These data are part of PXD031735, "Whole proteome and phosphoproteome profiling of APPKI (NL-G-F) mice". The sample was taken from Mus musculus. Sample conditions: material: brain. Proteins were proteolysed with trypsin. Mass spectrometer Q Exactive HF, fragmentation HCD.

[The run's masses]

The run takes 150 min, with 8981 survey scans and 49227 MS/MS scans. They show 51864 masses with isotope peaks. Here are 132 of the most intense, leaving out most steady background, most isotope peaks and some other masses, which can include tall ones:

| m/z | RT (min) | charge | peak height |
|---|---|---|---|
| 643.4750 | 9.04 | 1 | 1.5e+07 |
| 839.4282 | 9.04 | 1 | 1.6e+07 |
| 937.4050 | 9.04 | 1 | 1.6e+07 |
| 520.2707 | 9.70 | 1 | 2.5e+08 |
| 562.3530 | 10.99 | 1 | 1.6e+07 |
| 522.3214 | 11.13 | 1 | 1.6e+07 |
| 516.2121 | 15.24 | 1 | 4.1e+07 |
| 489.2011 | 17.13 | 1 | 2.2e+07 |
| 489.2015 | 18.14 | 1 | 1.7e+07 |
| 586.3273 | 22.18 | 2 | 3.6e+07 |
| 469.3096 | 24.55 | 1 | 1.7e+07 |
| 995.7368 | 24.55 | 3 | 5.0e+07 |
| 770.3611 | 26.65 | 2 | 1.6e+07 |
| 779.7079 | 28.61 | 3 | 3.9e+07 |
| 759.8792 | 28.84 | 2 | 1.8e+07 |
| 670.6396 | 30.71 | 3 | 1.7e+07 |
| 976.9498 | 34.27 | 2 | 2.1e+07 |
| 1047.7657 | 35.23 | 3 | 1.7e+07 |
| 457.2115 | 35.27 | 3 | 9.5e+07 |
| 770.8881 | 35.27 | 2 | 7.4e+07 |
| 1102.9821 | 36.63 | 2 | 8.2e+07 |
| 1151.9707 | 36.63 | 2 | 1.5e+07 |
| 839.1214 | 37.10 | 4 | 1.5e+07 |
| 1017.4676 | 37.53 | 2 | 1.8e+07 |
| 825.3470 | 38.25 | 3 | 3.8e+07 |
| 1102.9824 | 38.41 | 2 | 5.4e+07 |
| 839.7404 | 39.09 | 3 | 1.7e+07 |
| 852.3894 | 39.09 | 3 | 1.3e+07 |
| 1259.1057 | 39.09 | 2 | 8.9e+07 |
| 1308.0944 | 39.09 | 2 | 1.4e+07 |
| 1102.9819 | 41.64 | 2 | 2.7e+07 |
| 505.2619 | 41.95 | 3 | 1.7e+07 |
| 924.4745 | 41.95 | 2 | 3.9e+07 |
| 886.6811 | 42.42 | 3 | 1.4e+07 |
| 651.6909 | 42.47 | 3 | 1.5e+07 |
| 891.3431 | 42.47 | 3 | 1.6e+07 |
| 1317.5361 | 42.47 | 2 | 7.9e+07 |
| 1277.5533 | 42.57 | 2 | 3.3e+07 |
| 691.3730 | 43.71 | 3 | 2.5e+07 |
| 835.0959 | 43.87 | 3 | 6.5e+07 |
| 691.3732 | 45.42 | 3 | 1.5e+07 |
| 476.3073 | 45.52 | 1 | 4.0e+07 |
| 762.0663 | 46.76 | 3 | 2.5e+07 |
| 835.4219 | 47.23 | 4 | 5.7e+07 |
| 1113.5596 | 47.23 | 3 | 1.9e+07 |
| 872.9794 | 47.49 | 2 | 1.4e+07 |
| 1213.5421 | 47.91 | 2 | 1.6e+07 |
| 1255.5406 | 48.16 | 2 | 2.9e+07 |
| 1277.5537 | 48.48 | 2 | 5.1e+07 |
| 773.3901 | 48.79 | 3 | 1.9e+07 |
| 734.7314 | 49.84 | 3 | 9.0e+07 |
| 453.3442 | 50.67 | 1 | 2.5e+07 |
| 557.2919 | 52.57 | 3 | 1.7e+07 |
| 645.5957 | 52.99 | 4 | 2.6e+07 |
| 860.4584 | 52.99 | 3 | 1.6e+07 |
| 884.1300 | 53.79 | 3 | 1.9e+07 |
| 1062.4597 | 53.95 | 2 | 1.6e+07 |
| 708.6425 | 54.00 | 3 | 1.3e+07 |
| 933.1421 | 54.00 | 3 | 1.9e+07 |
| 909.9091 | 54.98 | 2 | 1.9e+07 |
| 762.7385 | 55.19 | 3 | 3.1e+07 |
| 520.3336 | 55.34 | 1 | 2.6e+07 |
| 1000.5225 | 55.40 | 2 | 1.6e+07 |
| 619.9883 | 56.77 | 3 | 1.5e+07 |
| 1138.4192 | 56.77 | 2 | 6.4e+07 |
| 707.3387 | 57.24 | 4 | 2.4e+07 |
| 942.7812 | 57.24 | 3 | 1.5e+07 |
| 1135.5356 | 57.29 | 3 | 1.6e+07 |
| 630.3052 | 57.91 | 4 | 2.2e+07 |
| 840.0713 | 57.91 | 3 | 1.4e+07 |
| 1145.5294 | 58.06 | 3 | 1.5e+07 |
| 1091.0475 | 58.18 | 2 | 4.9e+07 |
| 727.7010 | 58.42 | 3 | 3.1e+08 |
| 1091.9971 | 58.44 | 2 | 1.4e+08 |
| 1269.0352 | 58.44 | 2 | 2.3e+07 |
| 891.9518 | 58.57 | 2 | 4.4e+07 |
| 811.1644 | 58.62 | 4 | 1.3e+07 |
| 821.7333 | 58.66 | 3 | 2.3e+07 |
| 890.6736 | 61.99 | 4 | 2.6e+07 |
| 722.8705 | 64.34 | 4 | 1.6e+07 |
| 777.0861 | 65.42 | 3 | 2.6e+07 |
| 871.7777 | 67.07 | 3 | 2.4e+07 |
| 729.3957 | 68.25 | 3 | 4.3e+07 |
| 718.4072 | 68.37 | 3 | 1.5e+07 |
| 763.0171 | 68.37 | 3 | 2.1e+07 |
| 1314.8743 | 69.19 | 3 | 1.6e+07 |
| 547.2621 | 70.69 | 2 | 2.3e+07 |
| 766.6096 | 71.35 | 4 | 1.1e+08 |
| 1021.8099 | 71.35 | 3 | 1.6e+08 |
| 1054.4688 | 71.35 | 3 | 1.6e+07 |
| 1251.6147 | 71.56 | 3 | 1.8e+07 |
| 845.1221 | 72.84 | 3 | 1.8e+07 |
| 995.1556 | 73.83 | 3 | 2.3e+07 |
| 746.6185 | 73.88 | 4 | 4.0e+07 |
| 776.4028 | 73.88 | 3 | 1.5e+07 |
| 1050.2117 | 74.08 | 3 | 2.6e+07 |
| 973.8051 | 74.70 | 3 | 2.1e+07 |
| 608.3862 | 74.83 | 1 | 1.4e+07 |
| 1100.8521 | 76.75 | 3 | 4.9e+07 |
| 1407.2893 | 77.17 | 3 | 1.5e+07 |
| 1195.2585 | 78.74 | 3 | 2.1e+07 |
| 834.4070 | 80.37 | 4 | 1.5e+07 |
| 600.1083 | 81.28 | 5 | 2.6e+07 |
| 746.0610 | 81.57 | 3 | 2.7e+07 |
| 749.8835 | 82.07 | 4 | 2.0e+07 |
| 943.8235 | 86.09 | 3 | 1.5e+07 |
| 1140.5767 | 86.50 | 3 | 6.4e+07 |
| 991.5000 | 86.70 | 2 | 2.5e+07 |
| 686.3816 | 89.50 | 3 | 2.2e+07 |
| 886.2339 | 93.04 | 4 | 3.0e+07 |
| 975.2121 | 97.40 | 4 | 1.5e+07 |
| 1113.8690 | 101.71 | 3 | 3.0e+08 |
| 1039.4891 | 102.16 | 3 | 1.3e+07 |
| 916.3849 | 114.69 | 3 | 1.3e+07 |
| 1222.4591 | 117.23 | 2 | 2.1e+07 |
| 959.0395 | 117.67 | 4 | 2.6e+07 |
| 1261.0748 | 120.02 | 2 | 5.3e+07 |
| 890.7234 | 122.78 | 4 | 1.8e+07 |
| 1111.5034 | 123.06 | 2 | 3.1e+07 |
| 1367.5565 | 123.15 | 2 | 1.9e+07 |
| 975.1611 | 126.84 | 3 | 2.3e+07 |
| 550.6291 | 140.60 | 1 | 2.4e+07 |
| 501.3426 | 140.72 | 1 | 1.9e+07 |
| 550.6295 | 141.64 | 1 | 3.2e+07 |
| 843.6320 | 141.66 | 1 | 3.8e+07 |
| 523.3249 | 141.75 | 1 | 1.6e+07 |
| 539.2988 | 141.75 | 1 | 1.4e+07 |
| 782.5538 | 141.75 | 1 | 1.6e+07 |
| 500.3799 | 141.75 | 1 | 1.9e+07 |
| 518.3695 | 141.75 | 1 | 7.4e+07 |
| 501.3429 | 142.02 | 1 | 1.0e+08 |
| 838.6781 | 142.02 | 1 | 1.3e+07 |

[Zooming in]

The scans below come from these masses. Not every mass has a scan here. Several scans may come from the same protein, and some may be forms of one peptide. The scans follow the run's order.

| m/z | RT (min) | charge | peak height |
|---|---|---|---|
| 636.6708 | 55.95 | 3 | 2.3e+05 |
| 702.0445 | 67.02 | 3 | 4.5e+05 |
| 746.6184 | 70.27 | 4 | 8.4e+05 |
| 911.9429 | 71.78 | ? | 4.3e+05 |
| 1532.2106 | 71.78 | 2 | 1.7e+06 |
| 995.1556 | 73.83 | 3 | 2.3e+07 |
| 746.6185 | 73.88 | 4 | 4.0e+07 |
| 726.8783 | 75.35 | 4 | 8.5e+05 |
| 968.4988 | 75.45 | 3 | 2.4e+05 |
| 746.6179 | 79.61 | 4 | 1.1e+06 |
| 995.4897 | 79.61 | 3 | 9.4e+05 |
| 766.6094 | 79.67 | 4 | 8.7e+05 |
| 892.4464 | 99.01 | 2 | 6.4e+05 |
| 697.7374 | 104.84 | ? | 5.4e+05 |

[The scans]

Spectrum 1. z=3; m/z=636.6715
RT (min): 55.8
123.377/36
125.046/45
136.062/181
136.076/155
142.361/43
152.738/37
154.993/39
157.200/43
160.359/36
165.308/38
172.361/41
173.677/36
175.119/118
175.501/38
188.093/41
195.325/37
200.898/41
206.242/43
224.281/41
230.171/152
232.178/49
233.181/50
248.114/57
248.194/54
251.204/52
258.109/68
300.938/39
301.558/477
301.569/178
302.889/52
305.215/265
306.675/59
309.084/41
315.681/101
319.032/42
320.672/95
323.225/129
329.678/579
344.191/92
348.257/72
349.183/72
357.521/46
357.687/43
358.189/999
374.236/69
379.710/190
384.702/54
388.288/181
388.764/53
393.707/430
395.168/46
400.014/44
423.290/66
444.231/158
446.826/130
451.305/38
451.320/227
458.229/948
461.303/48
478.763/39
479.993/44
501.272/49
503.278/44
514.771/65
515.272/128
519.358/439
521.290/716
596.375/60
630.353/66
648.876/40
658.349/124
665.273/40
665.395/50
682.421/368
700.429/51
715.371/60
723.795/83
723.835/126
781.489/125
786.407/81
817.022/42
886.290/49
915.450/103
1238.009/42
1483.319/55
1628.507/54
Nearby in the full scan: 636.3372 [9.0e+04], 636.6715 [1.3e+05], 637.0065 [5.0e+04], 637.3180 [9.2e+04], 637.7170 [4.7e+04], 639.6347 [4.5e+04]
Peak annotations:
358.189	b4^2
458.229	b6^2
521.290	b2
329.678	b3^2
393.707	b5^2
305.215	whole tag
136.076	Y immonium
658.349	b3
915.450	b6
320.672	b3-H2O^2
786.407	b5
349.183	b4-H2O^2
258.109	internal-GAE
630.353	a3
514.771	b7^2
715.371	b4
384.702	b5-H2O^2
395.168	internal-HGAE
503.278	b2-H2O
Proposed sequence: [TMTpro]-TDHGAEIVY[Phospho]K[TMTpro]S
Reliability: 70%
Source protein: Microtubule-associated protein tau (Mapt, P10637), if the peptide is right

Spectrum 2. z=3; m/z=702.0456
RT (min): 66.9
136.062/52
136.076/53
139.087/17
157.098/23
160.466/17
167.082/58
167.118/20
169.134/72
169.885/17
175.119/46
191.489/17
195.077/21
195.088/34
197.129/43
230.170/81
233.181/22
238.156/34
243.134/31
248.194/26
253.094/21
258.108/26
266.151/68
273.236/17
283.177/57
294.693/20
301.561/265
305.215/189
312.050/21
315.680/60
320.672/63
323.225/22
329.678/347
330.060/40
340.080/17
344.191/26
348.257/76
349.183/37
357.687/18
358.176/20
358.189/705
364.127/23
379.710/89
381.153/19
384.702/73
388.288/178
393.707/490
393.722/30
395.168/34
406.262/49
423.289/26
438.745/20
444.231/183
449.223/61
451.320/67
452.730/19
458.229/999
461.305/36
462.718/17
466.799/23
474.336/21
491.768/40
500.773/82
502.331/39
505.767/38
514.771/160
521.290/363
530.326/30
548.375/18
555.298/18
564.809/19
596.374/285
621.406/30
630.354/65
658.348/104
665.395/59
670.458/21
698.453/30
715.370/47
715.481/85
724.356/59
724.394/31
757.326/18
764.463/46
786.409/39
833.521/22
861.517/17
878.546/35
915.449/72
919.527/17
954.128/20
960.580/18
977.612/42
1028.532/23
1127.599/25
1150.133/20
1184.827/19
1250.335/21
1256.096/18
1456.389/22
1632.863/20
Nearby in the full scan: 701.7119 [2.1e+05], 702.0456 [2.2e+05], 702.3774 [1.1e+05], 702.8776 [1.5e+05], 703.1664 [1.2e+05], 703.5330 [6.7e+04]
Peak annotations:
458.229	b6^2
358.189	b4^2
393.707	b5^2
521.290	b2
329.678	b3^2
596.374	internal-YK[TMTpro]
305.215	whole tag
514.771	b7^2
658.348	b3
384.702	b5-H2O^2
915.449	b6
630.354	a3
320.672	b3-H2O^2
449.223	b6-H2O^2
136.076	Y immonium
406.262	b1
715.370	b4
197.129	y2-H2O
786.409	b5
505.767	b7-H2O^2
349.183	b4-H2O^2
195.088	internal-HG
395.168	internal-HGAE
243.134	internal-EI
258.108	internal-GAE
1127.599	b8
1028.532	b7
364.127	y3-H2O
253.094	internal-DH
381.153	internal-DHGA
555.298	b8-H2O^2
Proposed sequence: [TMTpro]-TDHGAEIVYK[TMTpro]S[Phospho]PV
Reliability: 80%
Source protein: Microtubule-associated protein tau (Mapt, P10637), if the peptide is right

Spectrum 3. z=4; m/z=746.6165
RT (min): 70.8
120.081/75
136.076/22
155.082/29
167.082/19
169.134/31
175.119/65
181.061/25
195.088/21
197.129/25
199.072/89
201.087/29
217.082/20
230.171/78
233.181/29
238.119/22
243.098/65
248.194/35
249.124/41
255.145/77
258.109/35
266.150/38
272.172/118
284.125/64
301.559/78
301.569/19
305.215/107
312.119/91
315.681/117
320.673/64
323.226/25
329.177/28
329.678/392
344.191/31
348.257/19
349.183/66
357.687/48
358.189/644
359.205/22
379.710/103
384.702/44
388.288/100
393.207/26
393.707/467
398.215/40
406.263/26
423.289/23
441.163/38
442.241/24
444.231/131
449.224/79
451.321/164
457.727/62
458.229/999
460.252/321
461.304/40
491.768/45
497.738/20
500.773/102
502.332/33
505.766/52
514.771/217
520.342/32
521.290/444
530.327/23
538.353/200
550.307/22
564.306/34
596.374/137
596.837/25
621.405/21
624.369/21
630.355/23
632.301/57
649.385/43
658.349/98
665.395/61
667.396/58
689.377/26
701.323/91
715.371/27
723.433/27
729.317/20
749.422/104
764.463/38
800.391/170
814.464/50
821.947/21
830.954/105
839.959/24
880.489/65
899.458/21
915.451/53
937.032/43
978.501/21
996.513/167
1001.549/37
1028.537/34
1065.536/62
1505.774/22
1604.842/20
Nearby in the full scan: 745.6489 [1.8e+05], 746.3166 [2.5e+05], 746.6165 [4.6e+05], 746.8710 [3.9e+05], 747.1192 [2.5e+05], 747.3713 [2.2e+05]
Peak annotations:
458.229	b6^2
358.189	b4^2
393.707	b5^2
521.290	b2
329.678	b3^2
460.252	y4
514.771	b7^2
800.391	y8-H3PO4
996.513	y10-H3PO4
596.374	internal-YK[TMTpro]
272.172	y2
305.215	whole tag
658.349	b3
701.323	y7-H3PO4
199.072	internal-DT-H2O
449.224	b6-H2O^2
255.145	y2-NH3
349.183	b4-H2O^2
175.119	y1
320.673	b3-H2O^2
632.301	y6
915.451	b6
505.766	b7-H2O^2
384.702	b5-H2O^2
258.109	internal-GAE
564.306	b8^2
1028.537	b7
169.134	internal-PV-CO
201.087	internal-AE
715.371	b4
406.263	b1
197.129	internal-PV
442.241	y4-H2O
630.355	a3
136.076	Y immonium
359.205	y3
195.088	internal-HG
899.458	y9-H3PO4
217.082	internal-DT
Proposed sequence: [TMTpro]-TDHGAEIVYK[TMTpro]S[Phospho]PVVS[Phospho]GDTSPR
Reliability: 80%
Other candidates: [TMTpro]-TDHGAEIVY[Phospho]K[TMTpro]SPVVS[Phospho]GDTSPR, probability 20%
Positional isomers that this scan does not fully resolve.
Source protein: Microtubule-associated protein tau (Mapt, P10637)

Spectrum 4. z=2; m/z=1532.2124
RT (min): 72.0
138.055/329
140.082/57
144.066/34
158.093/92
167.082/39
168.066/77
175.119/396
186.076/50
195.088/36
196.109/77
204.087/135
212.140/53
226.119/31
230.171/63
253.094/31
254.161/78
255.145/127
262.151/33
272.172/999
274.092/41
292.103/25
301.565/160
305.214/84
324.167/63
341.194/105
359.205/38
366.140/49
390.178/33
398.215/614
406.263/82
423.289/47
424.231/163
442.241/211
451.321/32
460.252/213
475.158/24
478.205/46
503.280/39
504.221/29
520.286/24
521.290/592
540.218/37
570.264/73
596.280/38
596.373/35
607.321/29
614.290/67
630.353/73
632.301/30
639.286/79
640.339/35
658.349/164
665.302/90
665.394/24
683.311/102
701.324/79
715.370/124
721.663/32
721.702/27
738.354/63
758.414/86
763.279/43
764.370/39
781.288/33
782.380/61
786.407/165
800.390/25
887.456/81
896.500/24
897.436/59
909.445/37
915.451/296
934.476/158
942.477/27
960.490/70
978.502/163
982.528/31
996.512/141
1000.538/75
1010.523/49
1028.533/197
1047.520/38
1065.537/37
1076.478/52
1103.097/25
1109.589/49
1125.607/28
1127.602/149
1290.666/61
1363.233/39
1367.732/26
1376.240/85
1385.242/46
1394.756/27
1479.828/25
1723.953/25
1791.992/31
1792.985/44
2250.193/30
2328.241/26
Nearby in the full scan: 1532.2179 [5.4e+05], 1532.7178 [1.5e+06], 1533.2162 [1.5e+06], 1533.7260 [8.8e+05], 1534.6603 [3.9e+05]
Peak annotations:
272.172	y2
521.290	b2
175.119	y1
915.451	b6
442.241	y4-H3PO4
1028.533	b7
786.407	b5
658.349	b3
1127.602	b8
255.145	y2-NH3
715.370	b4
341.194	y3-H3PO4
158.093	y1-NH3
758.414	a5
305.214	whole tag
406.263	b1
887.456	a6
254.161	y2-H2O
1000.538	a7
630.353	a3
614.290	y6-H3PO4
1290.666	b9
897.436	b6-H2O
1076.478	y10-H3PO4
366.140	internal-VVS[Phospho]
1010.523	b7-H2O
1109.589	b8-H2O
1792.985	b11-H3PO4 13C
503.280	b2-H2O
540.218	y4
195.088	internal-HG
640.339	b3-H2O
596.373	internal-YK[TMTpro]
781.288	y7-H3PO4
1791.992	b11-H3PO4
253.094	internal-DH
896.500	b11-H3PO4^2
Proposed sequence: [TMTpro]-TDHGAEIVYK[TMTpro]S[Phospho]PVVS[Phospho]GDTS[Phospho]PR
Reliability: 85%
Other candidates: [TMTpro]-TDHGAEIVYK[TMTpro]S[Phospho]PVVS[Phospho]GDT[Phospho]SPR, probability 10%
Positional isomers that this scan does not fully resolve.
Source protein: Microtubule-associated protein tau (Mapt, P10637)

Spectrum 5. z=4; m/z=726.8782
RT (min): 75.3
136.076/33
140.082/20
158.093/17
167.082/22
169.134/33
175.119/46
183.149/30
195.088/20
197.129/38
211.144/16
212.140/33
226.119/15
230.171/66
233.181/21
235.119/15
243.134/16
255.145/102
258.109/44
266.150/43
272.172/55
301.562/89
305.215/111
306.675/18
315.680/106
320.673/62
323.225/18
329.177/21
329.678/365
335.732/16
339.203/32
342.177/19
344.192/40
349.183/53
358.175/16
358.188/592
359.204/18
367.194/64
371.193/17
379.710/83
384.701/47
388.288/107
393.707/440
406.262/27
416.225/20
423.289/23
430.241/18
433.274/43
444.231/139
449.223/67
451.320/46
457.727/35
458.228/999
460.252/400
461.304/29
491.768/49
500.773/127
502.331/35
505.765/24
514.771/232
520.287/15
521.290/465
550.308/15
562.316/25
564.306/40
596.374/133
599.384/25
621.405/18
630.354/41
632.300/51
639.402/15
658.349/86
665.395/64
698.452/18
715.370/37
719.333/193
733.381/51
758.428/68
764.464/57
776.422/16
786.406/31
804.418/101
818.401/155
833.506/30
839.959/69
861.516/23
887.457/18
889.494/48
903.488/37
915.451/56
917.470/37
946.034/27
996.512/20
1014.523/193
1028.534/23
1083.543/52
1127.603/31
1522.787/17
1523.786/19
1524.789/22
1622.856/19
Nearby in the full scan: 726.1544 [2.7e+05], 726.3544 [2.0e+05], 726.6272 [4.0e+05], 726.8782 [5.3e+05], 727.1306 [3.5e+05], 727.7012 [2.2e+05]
Peak annotations:
458.228	b6^2
358.188	b4^2
521.290	b2
393.707	b5^2
460.252	y4
329.678	b3^2
514.771	b7^2
1014.523	y10
719.333	y7
818.401	y8
596.374	internal-YK[TMTpro]
305.215	whole tag
255.145	y2-NH3
658.349	b3
839.959	y13-H3PO4^2
758.428	y12-H3PO4^2
449.223	b6-H2O^2
320.673	b3-H2O^2
915.451	b6
272.172	y2
349.183	b4-H2O^2
1083.543	y11-H3PO4
632.300	y6
889.494	y14-H3PO4^2
384.701	b5-H2O^2
175.119	y1
258.109	internal-GAE
630.354	a3
564.306	b8^2
197.129	internal-PV
715.370	b4
917.470	y9
169.134	internal-PV-CO
136.076	Y immonium
1127.603	b8
786.406	b5
406.262	b1
946.034	y15-H3PO4^2
505.765	b7-H2O^2
1028.534	b7
996.512	y10-H2O
195.088	internal-HG
342.177	y3-NH3
359.204	y3
887.457	a6
371.193	internal-GAEI
158.093	y1-NH3
243.134	internal-EI
Proposed sequence: [TMTpro]-TDHGAEIVYK[TMTpro]S[Phospho]PVVSGDTSPR picked at isotope +1
Reliability: 99%
Source protein: Microtubule-associated protein tau (Mapt, P10637)

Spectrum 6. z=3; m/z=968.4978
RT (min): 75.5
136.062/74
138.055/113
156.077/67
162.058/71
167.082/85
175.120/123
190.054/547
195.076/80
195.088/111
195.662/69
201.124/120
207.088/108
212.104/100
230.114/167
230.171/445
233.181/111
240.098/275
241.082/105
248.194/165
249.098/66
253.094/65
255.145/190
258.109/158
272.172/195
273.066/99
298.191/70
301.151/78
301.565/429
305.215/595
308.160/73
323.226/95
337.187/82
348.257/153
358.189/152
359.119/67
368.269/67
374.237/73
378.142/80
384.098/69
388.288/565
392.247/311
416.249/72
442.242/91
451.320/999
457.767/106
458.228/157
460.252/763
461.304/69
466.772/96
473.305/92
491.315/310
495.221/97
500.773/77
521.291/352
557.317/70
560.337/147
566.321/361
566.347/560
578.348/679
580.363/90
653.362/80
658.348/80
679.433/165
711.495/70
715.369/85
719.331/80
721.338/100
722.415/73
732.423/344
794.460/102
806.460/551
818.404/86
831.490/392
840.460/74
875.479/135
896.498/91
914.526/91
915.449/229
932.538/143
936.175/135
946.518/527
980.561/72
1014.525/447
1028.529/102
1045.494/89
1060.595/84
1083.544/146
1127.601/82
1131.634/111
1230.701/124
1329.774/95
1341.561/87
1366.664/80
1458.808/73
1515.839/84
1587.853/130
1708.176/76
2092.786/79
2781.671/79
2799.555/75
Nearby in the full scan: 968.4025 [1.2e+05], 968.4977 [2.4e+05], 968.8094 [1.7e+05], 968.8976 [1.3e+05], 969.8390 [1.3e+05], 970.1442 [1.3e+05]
Against scan 4, the neutral mass is about 159.94 Da lighter. Recurring here: that scan's b2, b3, b4, b6, b7, b8, y1 and y2.
Peak annotations:
460.252	y4
305.215	whole tag
1014.525	y10
521.291	b2
240.098	internal-GAE-H2O
915.449	b6
272.172	y2
255.145	y2-NH3
258.109	internal-GAE
458.228	b6^2
358.189	b4^2
1083.544	y11-H3PO4
175.120	y1
1028.529	b7
896.498	b11-H3PO4^2
442.242	y4-H2O
818.404	y8
715.369	b4
1515.839	y12-H3PO4
1127.601	b8
719.331	y7
658.348	b3
Proposed sequence: [TMTpro]-TDHGAEIVYK[TMTpro]S[Phospho]PVVSGDTSPR
Reliability: 98%
Source protein: Microtubule-associated protein tau (Mapt, P10637)

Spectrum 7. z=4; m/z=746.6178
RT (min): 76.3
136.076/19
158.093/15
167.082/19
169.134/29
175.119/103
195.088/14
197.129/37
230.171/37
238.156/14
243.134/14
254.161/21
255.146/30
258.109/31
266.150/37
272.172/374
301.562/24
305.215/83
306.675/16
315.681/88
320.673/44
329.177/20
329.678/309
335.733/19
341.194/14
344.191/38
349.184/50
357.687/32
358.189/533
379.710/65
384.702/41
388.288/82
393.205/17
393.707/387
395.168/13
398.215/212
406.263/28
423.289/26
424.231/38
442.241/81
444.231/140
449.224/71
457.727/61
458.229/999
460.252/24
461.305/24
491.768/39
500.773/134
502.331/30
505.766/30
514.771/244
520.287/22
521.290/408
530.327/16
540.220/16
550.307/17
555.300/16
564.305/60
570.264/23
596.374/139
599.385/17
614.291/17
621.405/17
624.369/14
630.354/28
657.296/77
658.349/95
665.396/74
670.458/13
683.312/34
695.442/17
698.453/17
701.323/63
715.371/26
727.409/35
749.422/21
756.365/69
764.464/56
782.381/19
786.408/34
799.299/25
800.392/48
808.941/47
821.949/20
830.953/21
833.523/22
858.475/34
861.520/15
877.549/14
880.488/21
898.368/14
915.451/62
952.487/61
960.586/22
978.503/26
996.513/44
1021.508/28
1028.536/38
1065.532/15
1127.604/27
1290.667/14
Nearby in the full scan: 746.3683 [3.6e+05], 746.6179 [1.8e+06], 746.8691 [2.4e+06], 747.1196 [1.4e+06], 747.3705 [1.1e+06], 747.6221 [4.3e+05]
Relative to scan 4, this peptide measures about 79.97 Da lighter. Recurring here: that scan's b5, b6, b7, b8, b9, y1, y2 and y4.
Peak annotations:
458.229	b6^2
358.189	b4^2
521.290	b2
393.707	b5^2
272.172	y2
329.678	b3^2
514.771	b7^2
596.374	internal-YK[TMTpro]
175.119	y1
658.349	b3
305.215	whole tag
442.241	y4-H3PO4
449.224	b6-H2O^2
701.323	y7-H3PO4
915.451	b6
564.305	b8^2
349.184	b4-H2O^2
800.392	y8-H3PO4
320.673	b3-H2O^2
996.513	y10-H3PO4
384.702	b5-H2O^2
1028.536	b7
197.129	internal-PV
786.408	b5
258.109	internal-GAE
255.146	y2-NH3
505.766	b7-H2O^2
169.134	internal-PV-CO
406.263	b1
630.354	a3
1127.604	b8
715.371	b4
799.299	y7
254.161	y2-H2O
136.076	Y immonium
614.291	y6-H3PO4
695.442	internal-VYK[TMTpro]
555.300	b8-H2O^2
540.220	y4
158.093	y1-NH3
1290.667	b9
341.194	y3-H3PO4
195.088	internal-HG
243.134	internal-EI
898.368	y8
395.168	internal-HGAE
Proposed sequence: [TMTpro]-TDHGAEIVYK[TMTpro]S[Phospho]PVVSGDTS[Phospho]PR
Reliability: 95%
Source protein: Microtubule-associated protein tau (Mapt, P10637)

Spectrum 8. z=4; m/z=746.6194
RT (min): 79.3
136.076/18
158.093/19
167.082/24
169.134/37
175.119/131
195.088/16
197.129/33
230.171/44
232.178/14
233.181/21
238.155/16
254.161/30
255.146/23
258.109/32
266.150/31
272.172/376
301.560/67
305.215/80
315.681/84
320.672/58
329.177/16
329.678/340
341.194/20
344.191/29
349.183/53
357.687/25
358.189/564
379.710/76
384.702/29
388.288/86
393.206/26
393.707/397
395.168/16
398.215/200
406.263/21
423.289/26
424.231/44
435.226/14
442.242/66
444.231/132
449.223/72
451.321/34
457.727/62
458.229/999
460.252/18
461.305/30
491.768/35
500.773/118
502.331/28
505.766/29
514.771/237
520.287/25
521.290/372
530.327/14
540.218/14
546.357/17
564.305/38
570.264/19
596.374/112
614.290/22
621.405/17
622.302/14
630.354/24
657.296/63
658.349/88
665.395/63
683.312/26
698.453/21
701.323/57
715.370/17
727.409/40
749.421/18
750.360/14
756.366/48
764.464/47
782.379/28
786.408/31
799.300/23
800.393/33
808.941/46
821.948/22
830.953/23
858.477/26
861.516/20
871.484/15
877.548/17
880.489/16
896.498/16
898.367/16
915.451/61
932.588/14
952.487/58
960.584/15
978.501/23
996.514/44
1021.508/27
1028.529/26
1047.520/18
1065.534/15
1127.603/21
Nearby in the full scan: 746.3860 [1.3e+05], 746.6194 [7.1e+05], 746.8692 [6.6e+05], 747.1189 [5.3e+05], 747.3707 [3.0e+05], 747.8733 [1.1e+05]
The same precursor as scan 7, but 3 min later. Recurring here: that scan's b7^2, b8, b8^2, y1, y2, y4, y7 and y8.
Peak annotations:
458.229	b6^2
358.189	b4^2
393.707	b5^2
272.172	y2
521.290	b2
329.678	b3^2
514.771	b7^2
175.119	y1
596.374	internal-YK[TMTpro]
658.349	b3
305.215	whole tag
449.223	b6-H2O^2
442.242	y4-H3PO4
915.451	b6
320.672	b3-H2O^2
701.323	y7-H3PO4
349.183	b4-H2O^2
996.514	y10-H3PO4
564.305	b8^2
169.134	internal-PV-CO
197.129	internal-PV
800.393	y8-H3PO4
258.109	internal-GAE
786.408	b5
254.161	y2-H2O
505.766	b7-H2O^2
384.702	b5-H2O^2
1028.529	b7
630.354	a3
255.146	y2-NH3
799.300	y7
614.290	y6-H3PO4
1127.603	b8
406.263	b1
341.194	y3-H3PO4
158.093	y1-NH3
136.076	Y immonium
715.370	b4
898.367	y8
896.498	b11-H3PO4^2
395.168	internal-HGAE
195.088	internal-HG
540.218	y4
Proposed sequence: [TMTpro]-TDHGAEIVYK[TMTpro]S[Phospho]PVVSGDTS[Phospho]PR
Reliability: 95%
Source protein: Microtubule-associated protein tau (Mapt, P10637)

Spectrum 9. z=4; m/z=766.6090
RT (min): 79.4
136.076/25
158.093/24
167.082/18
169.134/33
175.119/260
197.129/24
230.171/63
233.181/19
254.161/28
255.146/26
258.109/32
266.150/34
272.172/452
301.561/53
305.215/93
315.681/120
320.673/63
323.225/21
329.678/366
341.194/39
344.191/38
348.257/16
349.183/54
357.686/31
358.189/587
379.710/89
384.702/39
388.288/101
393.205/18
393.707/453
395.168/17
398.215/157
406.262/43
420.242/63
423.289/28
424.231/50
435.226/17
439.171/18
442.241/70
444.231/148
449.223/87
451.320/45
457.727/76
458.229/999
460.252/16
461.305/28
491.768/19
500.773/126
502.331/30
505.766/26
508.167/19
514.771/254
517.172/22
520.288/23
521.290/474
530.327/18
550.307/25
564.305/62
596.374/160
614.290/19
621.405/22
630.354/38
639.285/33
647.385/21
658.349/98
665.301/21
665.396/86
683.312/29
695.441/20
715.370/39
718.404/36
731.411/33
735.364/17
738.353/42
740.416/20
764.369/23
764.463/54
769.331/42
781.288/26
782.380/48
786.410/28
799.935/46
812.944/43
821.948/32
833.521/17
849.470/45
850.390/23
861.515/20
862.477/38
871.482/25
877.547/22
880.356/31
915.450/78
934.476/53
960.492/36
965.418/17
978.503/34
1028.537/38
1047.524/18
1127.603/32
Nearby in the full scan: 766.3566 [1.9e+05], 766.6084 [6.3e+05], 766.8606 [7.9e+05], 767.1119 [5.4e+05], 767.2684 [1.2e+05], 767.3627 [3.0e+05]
Same neutral mass as scan 4, at another charge, but 7 min later. Recurring here: that scan's b3, b4, b5, b6, b7, b8, y1 and y2.
Peak annotations:
458.229	b6^2
358.189	b4^2
521.290	b2
393.707	b5^2
272.172	y2
329.678	b3^2
175.119	y1
514.771	b7^2
596.374	internal-YK[TMTpro]
658.349	b3
305.215	whole tag
449.223	b6-H2O^2
915.450	b6
442.241	y4-H3PO4
320.673	b3-H2O^2
564.305	b8^2
349.183	b4-H2O^2
406.262	b1
341.194	y3-H3PO4
715.370	b4
384.702	b5-H2O^2
630.354	a3
1028.537	b7
169.134	internal-PV-CO
1127.603	b8
258.109	internal-GAE
880.356	y8-H3PO4
786.410	b5
254.161	y2-H2O
505.766	b7-H2O^2
255.146	y2-NH3
781.288	y7-H3PO4
136.076	Y immonium
158.093	y1-NH3
197.129	internal-PV
695.441	internal-VYK[TMTpro]
614.290	y6-H3PO4
439.171	y3
395.168	internal-HGAE
Proposed sequence: [TMTpro]-TDHGAEIVYK[TMTpro]S[Phospho]PVVS[Phospho]GDTS[Phospho]PR
Reliability: 75%
Other candidates: [TMTpro]-TDHGAEIVY[Phospho]K[TMTpro]SPVVS[Phospho]GDTS[Phospho]PR, probability 20%
Positional isomers that this scan does not fully resolve.
Source protein: Microtubule-associated protein tau (Mapt, P10637)

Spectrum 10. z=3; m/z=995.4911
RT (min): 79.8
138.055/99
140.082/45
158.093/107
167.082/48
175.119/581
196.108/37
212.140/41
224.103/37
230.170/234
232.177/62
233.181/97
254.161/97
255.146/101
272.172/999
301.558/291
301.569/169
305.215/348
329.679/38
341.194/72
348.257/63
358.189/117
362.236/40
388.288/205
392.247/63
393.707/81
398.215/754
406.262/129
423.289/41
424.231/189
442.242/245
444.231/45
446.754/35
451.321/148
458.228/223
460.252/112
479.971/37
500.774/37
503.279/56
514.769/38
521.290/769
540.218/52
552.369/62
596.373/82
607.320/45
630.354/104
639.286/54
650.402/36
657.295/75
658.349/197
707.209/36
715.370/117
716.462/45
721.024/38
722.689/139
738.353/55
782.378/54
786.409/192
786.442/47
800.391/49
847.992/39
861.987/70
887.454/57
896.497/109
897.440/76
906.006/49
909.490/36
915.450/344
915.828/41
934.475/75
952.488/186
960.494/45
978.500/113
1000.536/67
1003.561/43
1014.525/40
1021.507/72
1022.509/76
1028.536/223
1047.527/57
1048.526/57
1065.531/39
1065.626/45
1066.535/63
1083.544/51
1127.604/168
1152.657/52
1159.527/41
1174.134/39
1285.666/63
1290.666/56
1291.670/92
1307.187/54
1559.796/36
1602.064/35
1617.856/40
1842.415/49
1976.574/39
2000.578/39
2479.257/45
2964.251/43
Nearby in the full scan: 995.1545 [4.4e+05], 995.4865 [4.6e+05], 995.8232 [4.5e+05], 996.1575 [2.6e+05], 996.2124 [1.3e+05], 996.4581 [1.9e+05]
Peak annotations:
272.172	y2
521.290	b2
175.119	y1
305.215	whole tag
915.450	b6
442.242	y4-H3PO4
1028.536	b7
458.228	b6^2
658.349	b3
786.409	b5
1127.604	b8
406.262	b1
715.370	b4
358.189	b4^2
896.497	b11-H3PO4^2
158.093	y1-NH3
630.354	a3
255.146	y2-NH3
254.161	y2-H2O
1291.670	b9 13C
596.373	internal-YK[TMTpro]
393.707	b5^2
897.440	b6-H2O
341.194	y3-H3PO4
861.987	b10^2
1000.536	a7
887.454	a6
1290.666	b9
503.279	b2-H2O
540.218	y4
800.391	y8-H3PO4
514.769	b7^2
329.679	b3^2
Proposed sequence: [TMTpro]-TDHGAEIVYK[TMTpro]S[Phospho]PVVSGDTS[Phospho]PR picked at isotope +1
Reliability: 95%
Source protein: Microtubule-associated protein tau (Mapt, P10637)

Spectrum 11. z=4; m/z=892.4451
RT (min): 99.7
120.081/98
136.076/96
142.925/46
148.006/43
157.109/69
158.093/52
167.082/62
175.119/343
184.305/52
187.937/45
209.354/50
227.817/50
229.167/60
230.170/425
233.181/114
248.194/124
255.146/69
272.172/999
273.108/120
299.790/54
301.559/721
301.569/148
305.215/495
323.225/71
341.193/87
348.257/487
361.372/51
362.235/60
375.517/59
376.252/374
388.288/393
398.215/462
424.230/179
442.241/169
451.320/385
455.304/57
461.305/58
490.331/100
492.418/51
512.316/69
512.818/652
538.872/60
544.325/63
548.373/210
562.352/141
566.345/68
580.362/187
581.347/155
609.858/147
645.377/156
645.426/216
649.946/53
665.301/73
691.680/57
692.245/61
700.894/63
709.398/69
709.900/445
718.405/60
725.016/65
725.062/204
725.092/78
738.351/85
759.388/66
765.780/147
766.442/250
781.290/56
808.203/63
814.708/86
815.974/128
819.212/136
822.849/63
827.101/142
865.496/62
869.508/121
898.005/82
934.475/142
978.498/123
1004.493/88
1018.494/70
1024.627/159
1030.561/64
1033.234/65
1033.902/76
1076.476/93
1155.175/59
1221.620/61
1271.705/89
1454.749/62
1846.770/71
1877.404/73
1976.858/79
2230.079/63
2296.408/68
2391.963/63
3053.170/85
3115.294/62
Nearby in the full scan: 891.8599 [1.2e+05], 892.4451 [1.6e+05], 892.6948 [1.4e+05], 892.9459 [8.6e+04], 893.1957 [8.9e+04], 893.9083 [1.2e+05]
Relative to scan 4, the neutral mass is about 503.34 Da heavier. The peaks in common include that scan's y1 and y2. Shifted by that mass: that scan's b2 to 1024.627 (b4 here).
Peak annotations:
272.172	y2
512.818	b4^2
305.215	whole tag
348.257	a1
709.900	b8^2
376.252	b1
175.119	y1
766.442	b9^2
442.241	y4-H3PO4
1024.627	b4
645.377	b7^2
581.347	b5^2
609.858	b6^2
815.974	b10^2
136.076	Y immonium
1076.476	y10-H3PO4
341.193	y3-H3PO4
157.109	y1-H2O
255.146	y2-NH3
700.894	b8-H2O^2
544.325	b10^3
455.304	b3^2
781.290	y7-H3PO4
158.093	y1-NH3
Proposed sequence: [TMTpro]-AK[TMTpro]TDHGAEIVYK[TMTpro]S[Phospho]PVVS[Phospho]GDTS[Phospho]PR
Reliability: 70%
Other candidates: [TMTpro]-AK[TMTpro]TDHGAEIVY[Phospho]K[TMTpro]SPVVS[Phospho]GDTS[Phospho]PR, probability 25%
Positional isomers that this scan does not fully resolve.
Source protein: Microtubule-associated protein tau (Mapt, P10637)

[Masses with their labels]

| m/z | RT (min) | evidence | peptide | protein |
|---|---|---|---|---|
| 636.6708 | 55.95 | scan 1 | [TMTpro]-TDHGAEIVY[Phospho]K[TMTpro]S (uncertain) | Mapt, if the peptide is right |
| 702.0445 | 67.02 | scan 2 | [TMTpro]-TDHGAEIVYK[TMTpro]S[Phospho]PV (uncertain) | Mapt, if the peptide is right |
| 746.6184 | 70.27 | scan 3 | [TMTpro]-TDHGAEIVYK[TMTpro]S[Phospho]PVVS[Phospho]GDTSPR (site uncertain) | Mapt |
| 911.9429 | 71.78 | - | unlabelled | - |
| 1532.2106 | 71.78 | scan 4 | [TMTpro]-TDHGAEIVYK[TMTpro]S[Phospho]PVVS[Phospho]GDTS[Phospho]PR (site uncertain) | Mapt |
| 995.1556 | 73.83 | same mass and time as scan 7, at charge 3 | [TMTpro]-TDHGAEIVYK[TMTpro]S[Phospho]PVVSGDTS[Phospho]PR | Mapt |
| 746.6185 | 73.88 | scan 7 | [TMTpro]-TDHGAEIVYK[TMTpro]S[Phospho]PVVSGDTS[Phospho]PR | Mapt |
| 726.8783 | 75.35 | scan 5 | [TMTpro]-TDHGAEIVYK[TMTpro]S[Phospho]PVVSGDTSPR picked at isotope +1 | Mapt |
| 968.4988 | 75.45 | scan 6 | [TMTpro]-TDHGAEIVYK[TMTpro]S[Phospho]PVVSGDTSPR | Mapt |
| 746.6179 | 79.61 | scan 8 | [TMTpro]-TDHGAEIVYK[TMTpro]S[Phospho]PVVSGDTS[Phospho]PR | Mapt |
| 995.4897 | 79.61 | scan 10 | [TMTpro]-TDHGAEIVYK[TMTpro]S[Phospho]PVVSGDTS[Phospho]PR picked at isotope +1 | Mapt |
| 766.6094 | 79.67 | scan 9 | [TMTpro]-TDHGAEIVYK[TMTpro]S[Phospho]PVVS[Phospho]GDTS[Phospho]PR (site uncertain) | Mapt |
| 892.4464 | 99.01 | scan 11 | [TMTpro]-AK[TMTpro]TDHGAEIVYK[TMTpro]S[Phospho]PVVS[Phospho]GDTS[Phospho]PR (site uncertain) | Mapt |
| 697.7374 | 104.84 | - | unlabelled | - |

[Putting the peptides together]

- Scans 3, 4, 5, 6, 7, 8, 9, 10 and 11: 2 peptides of Microtubule-associated protein tau (Mapt, P10637). These scans cover residues 676-698 of its 733 residues. Scans 1 and 2 may belong here too.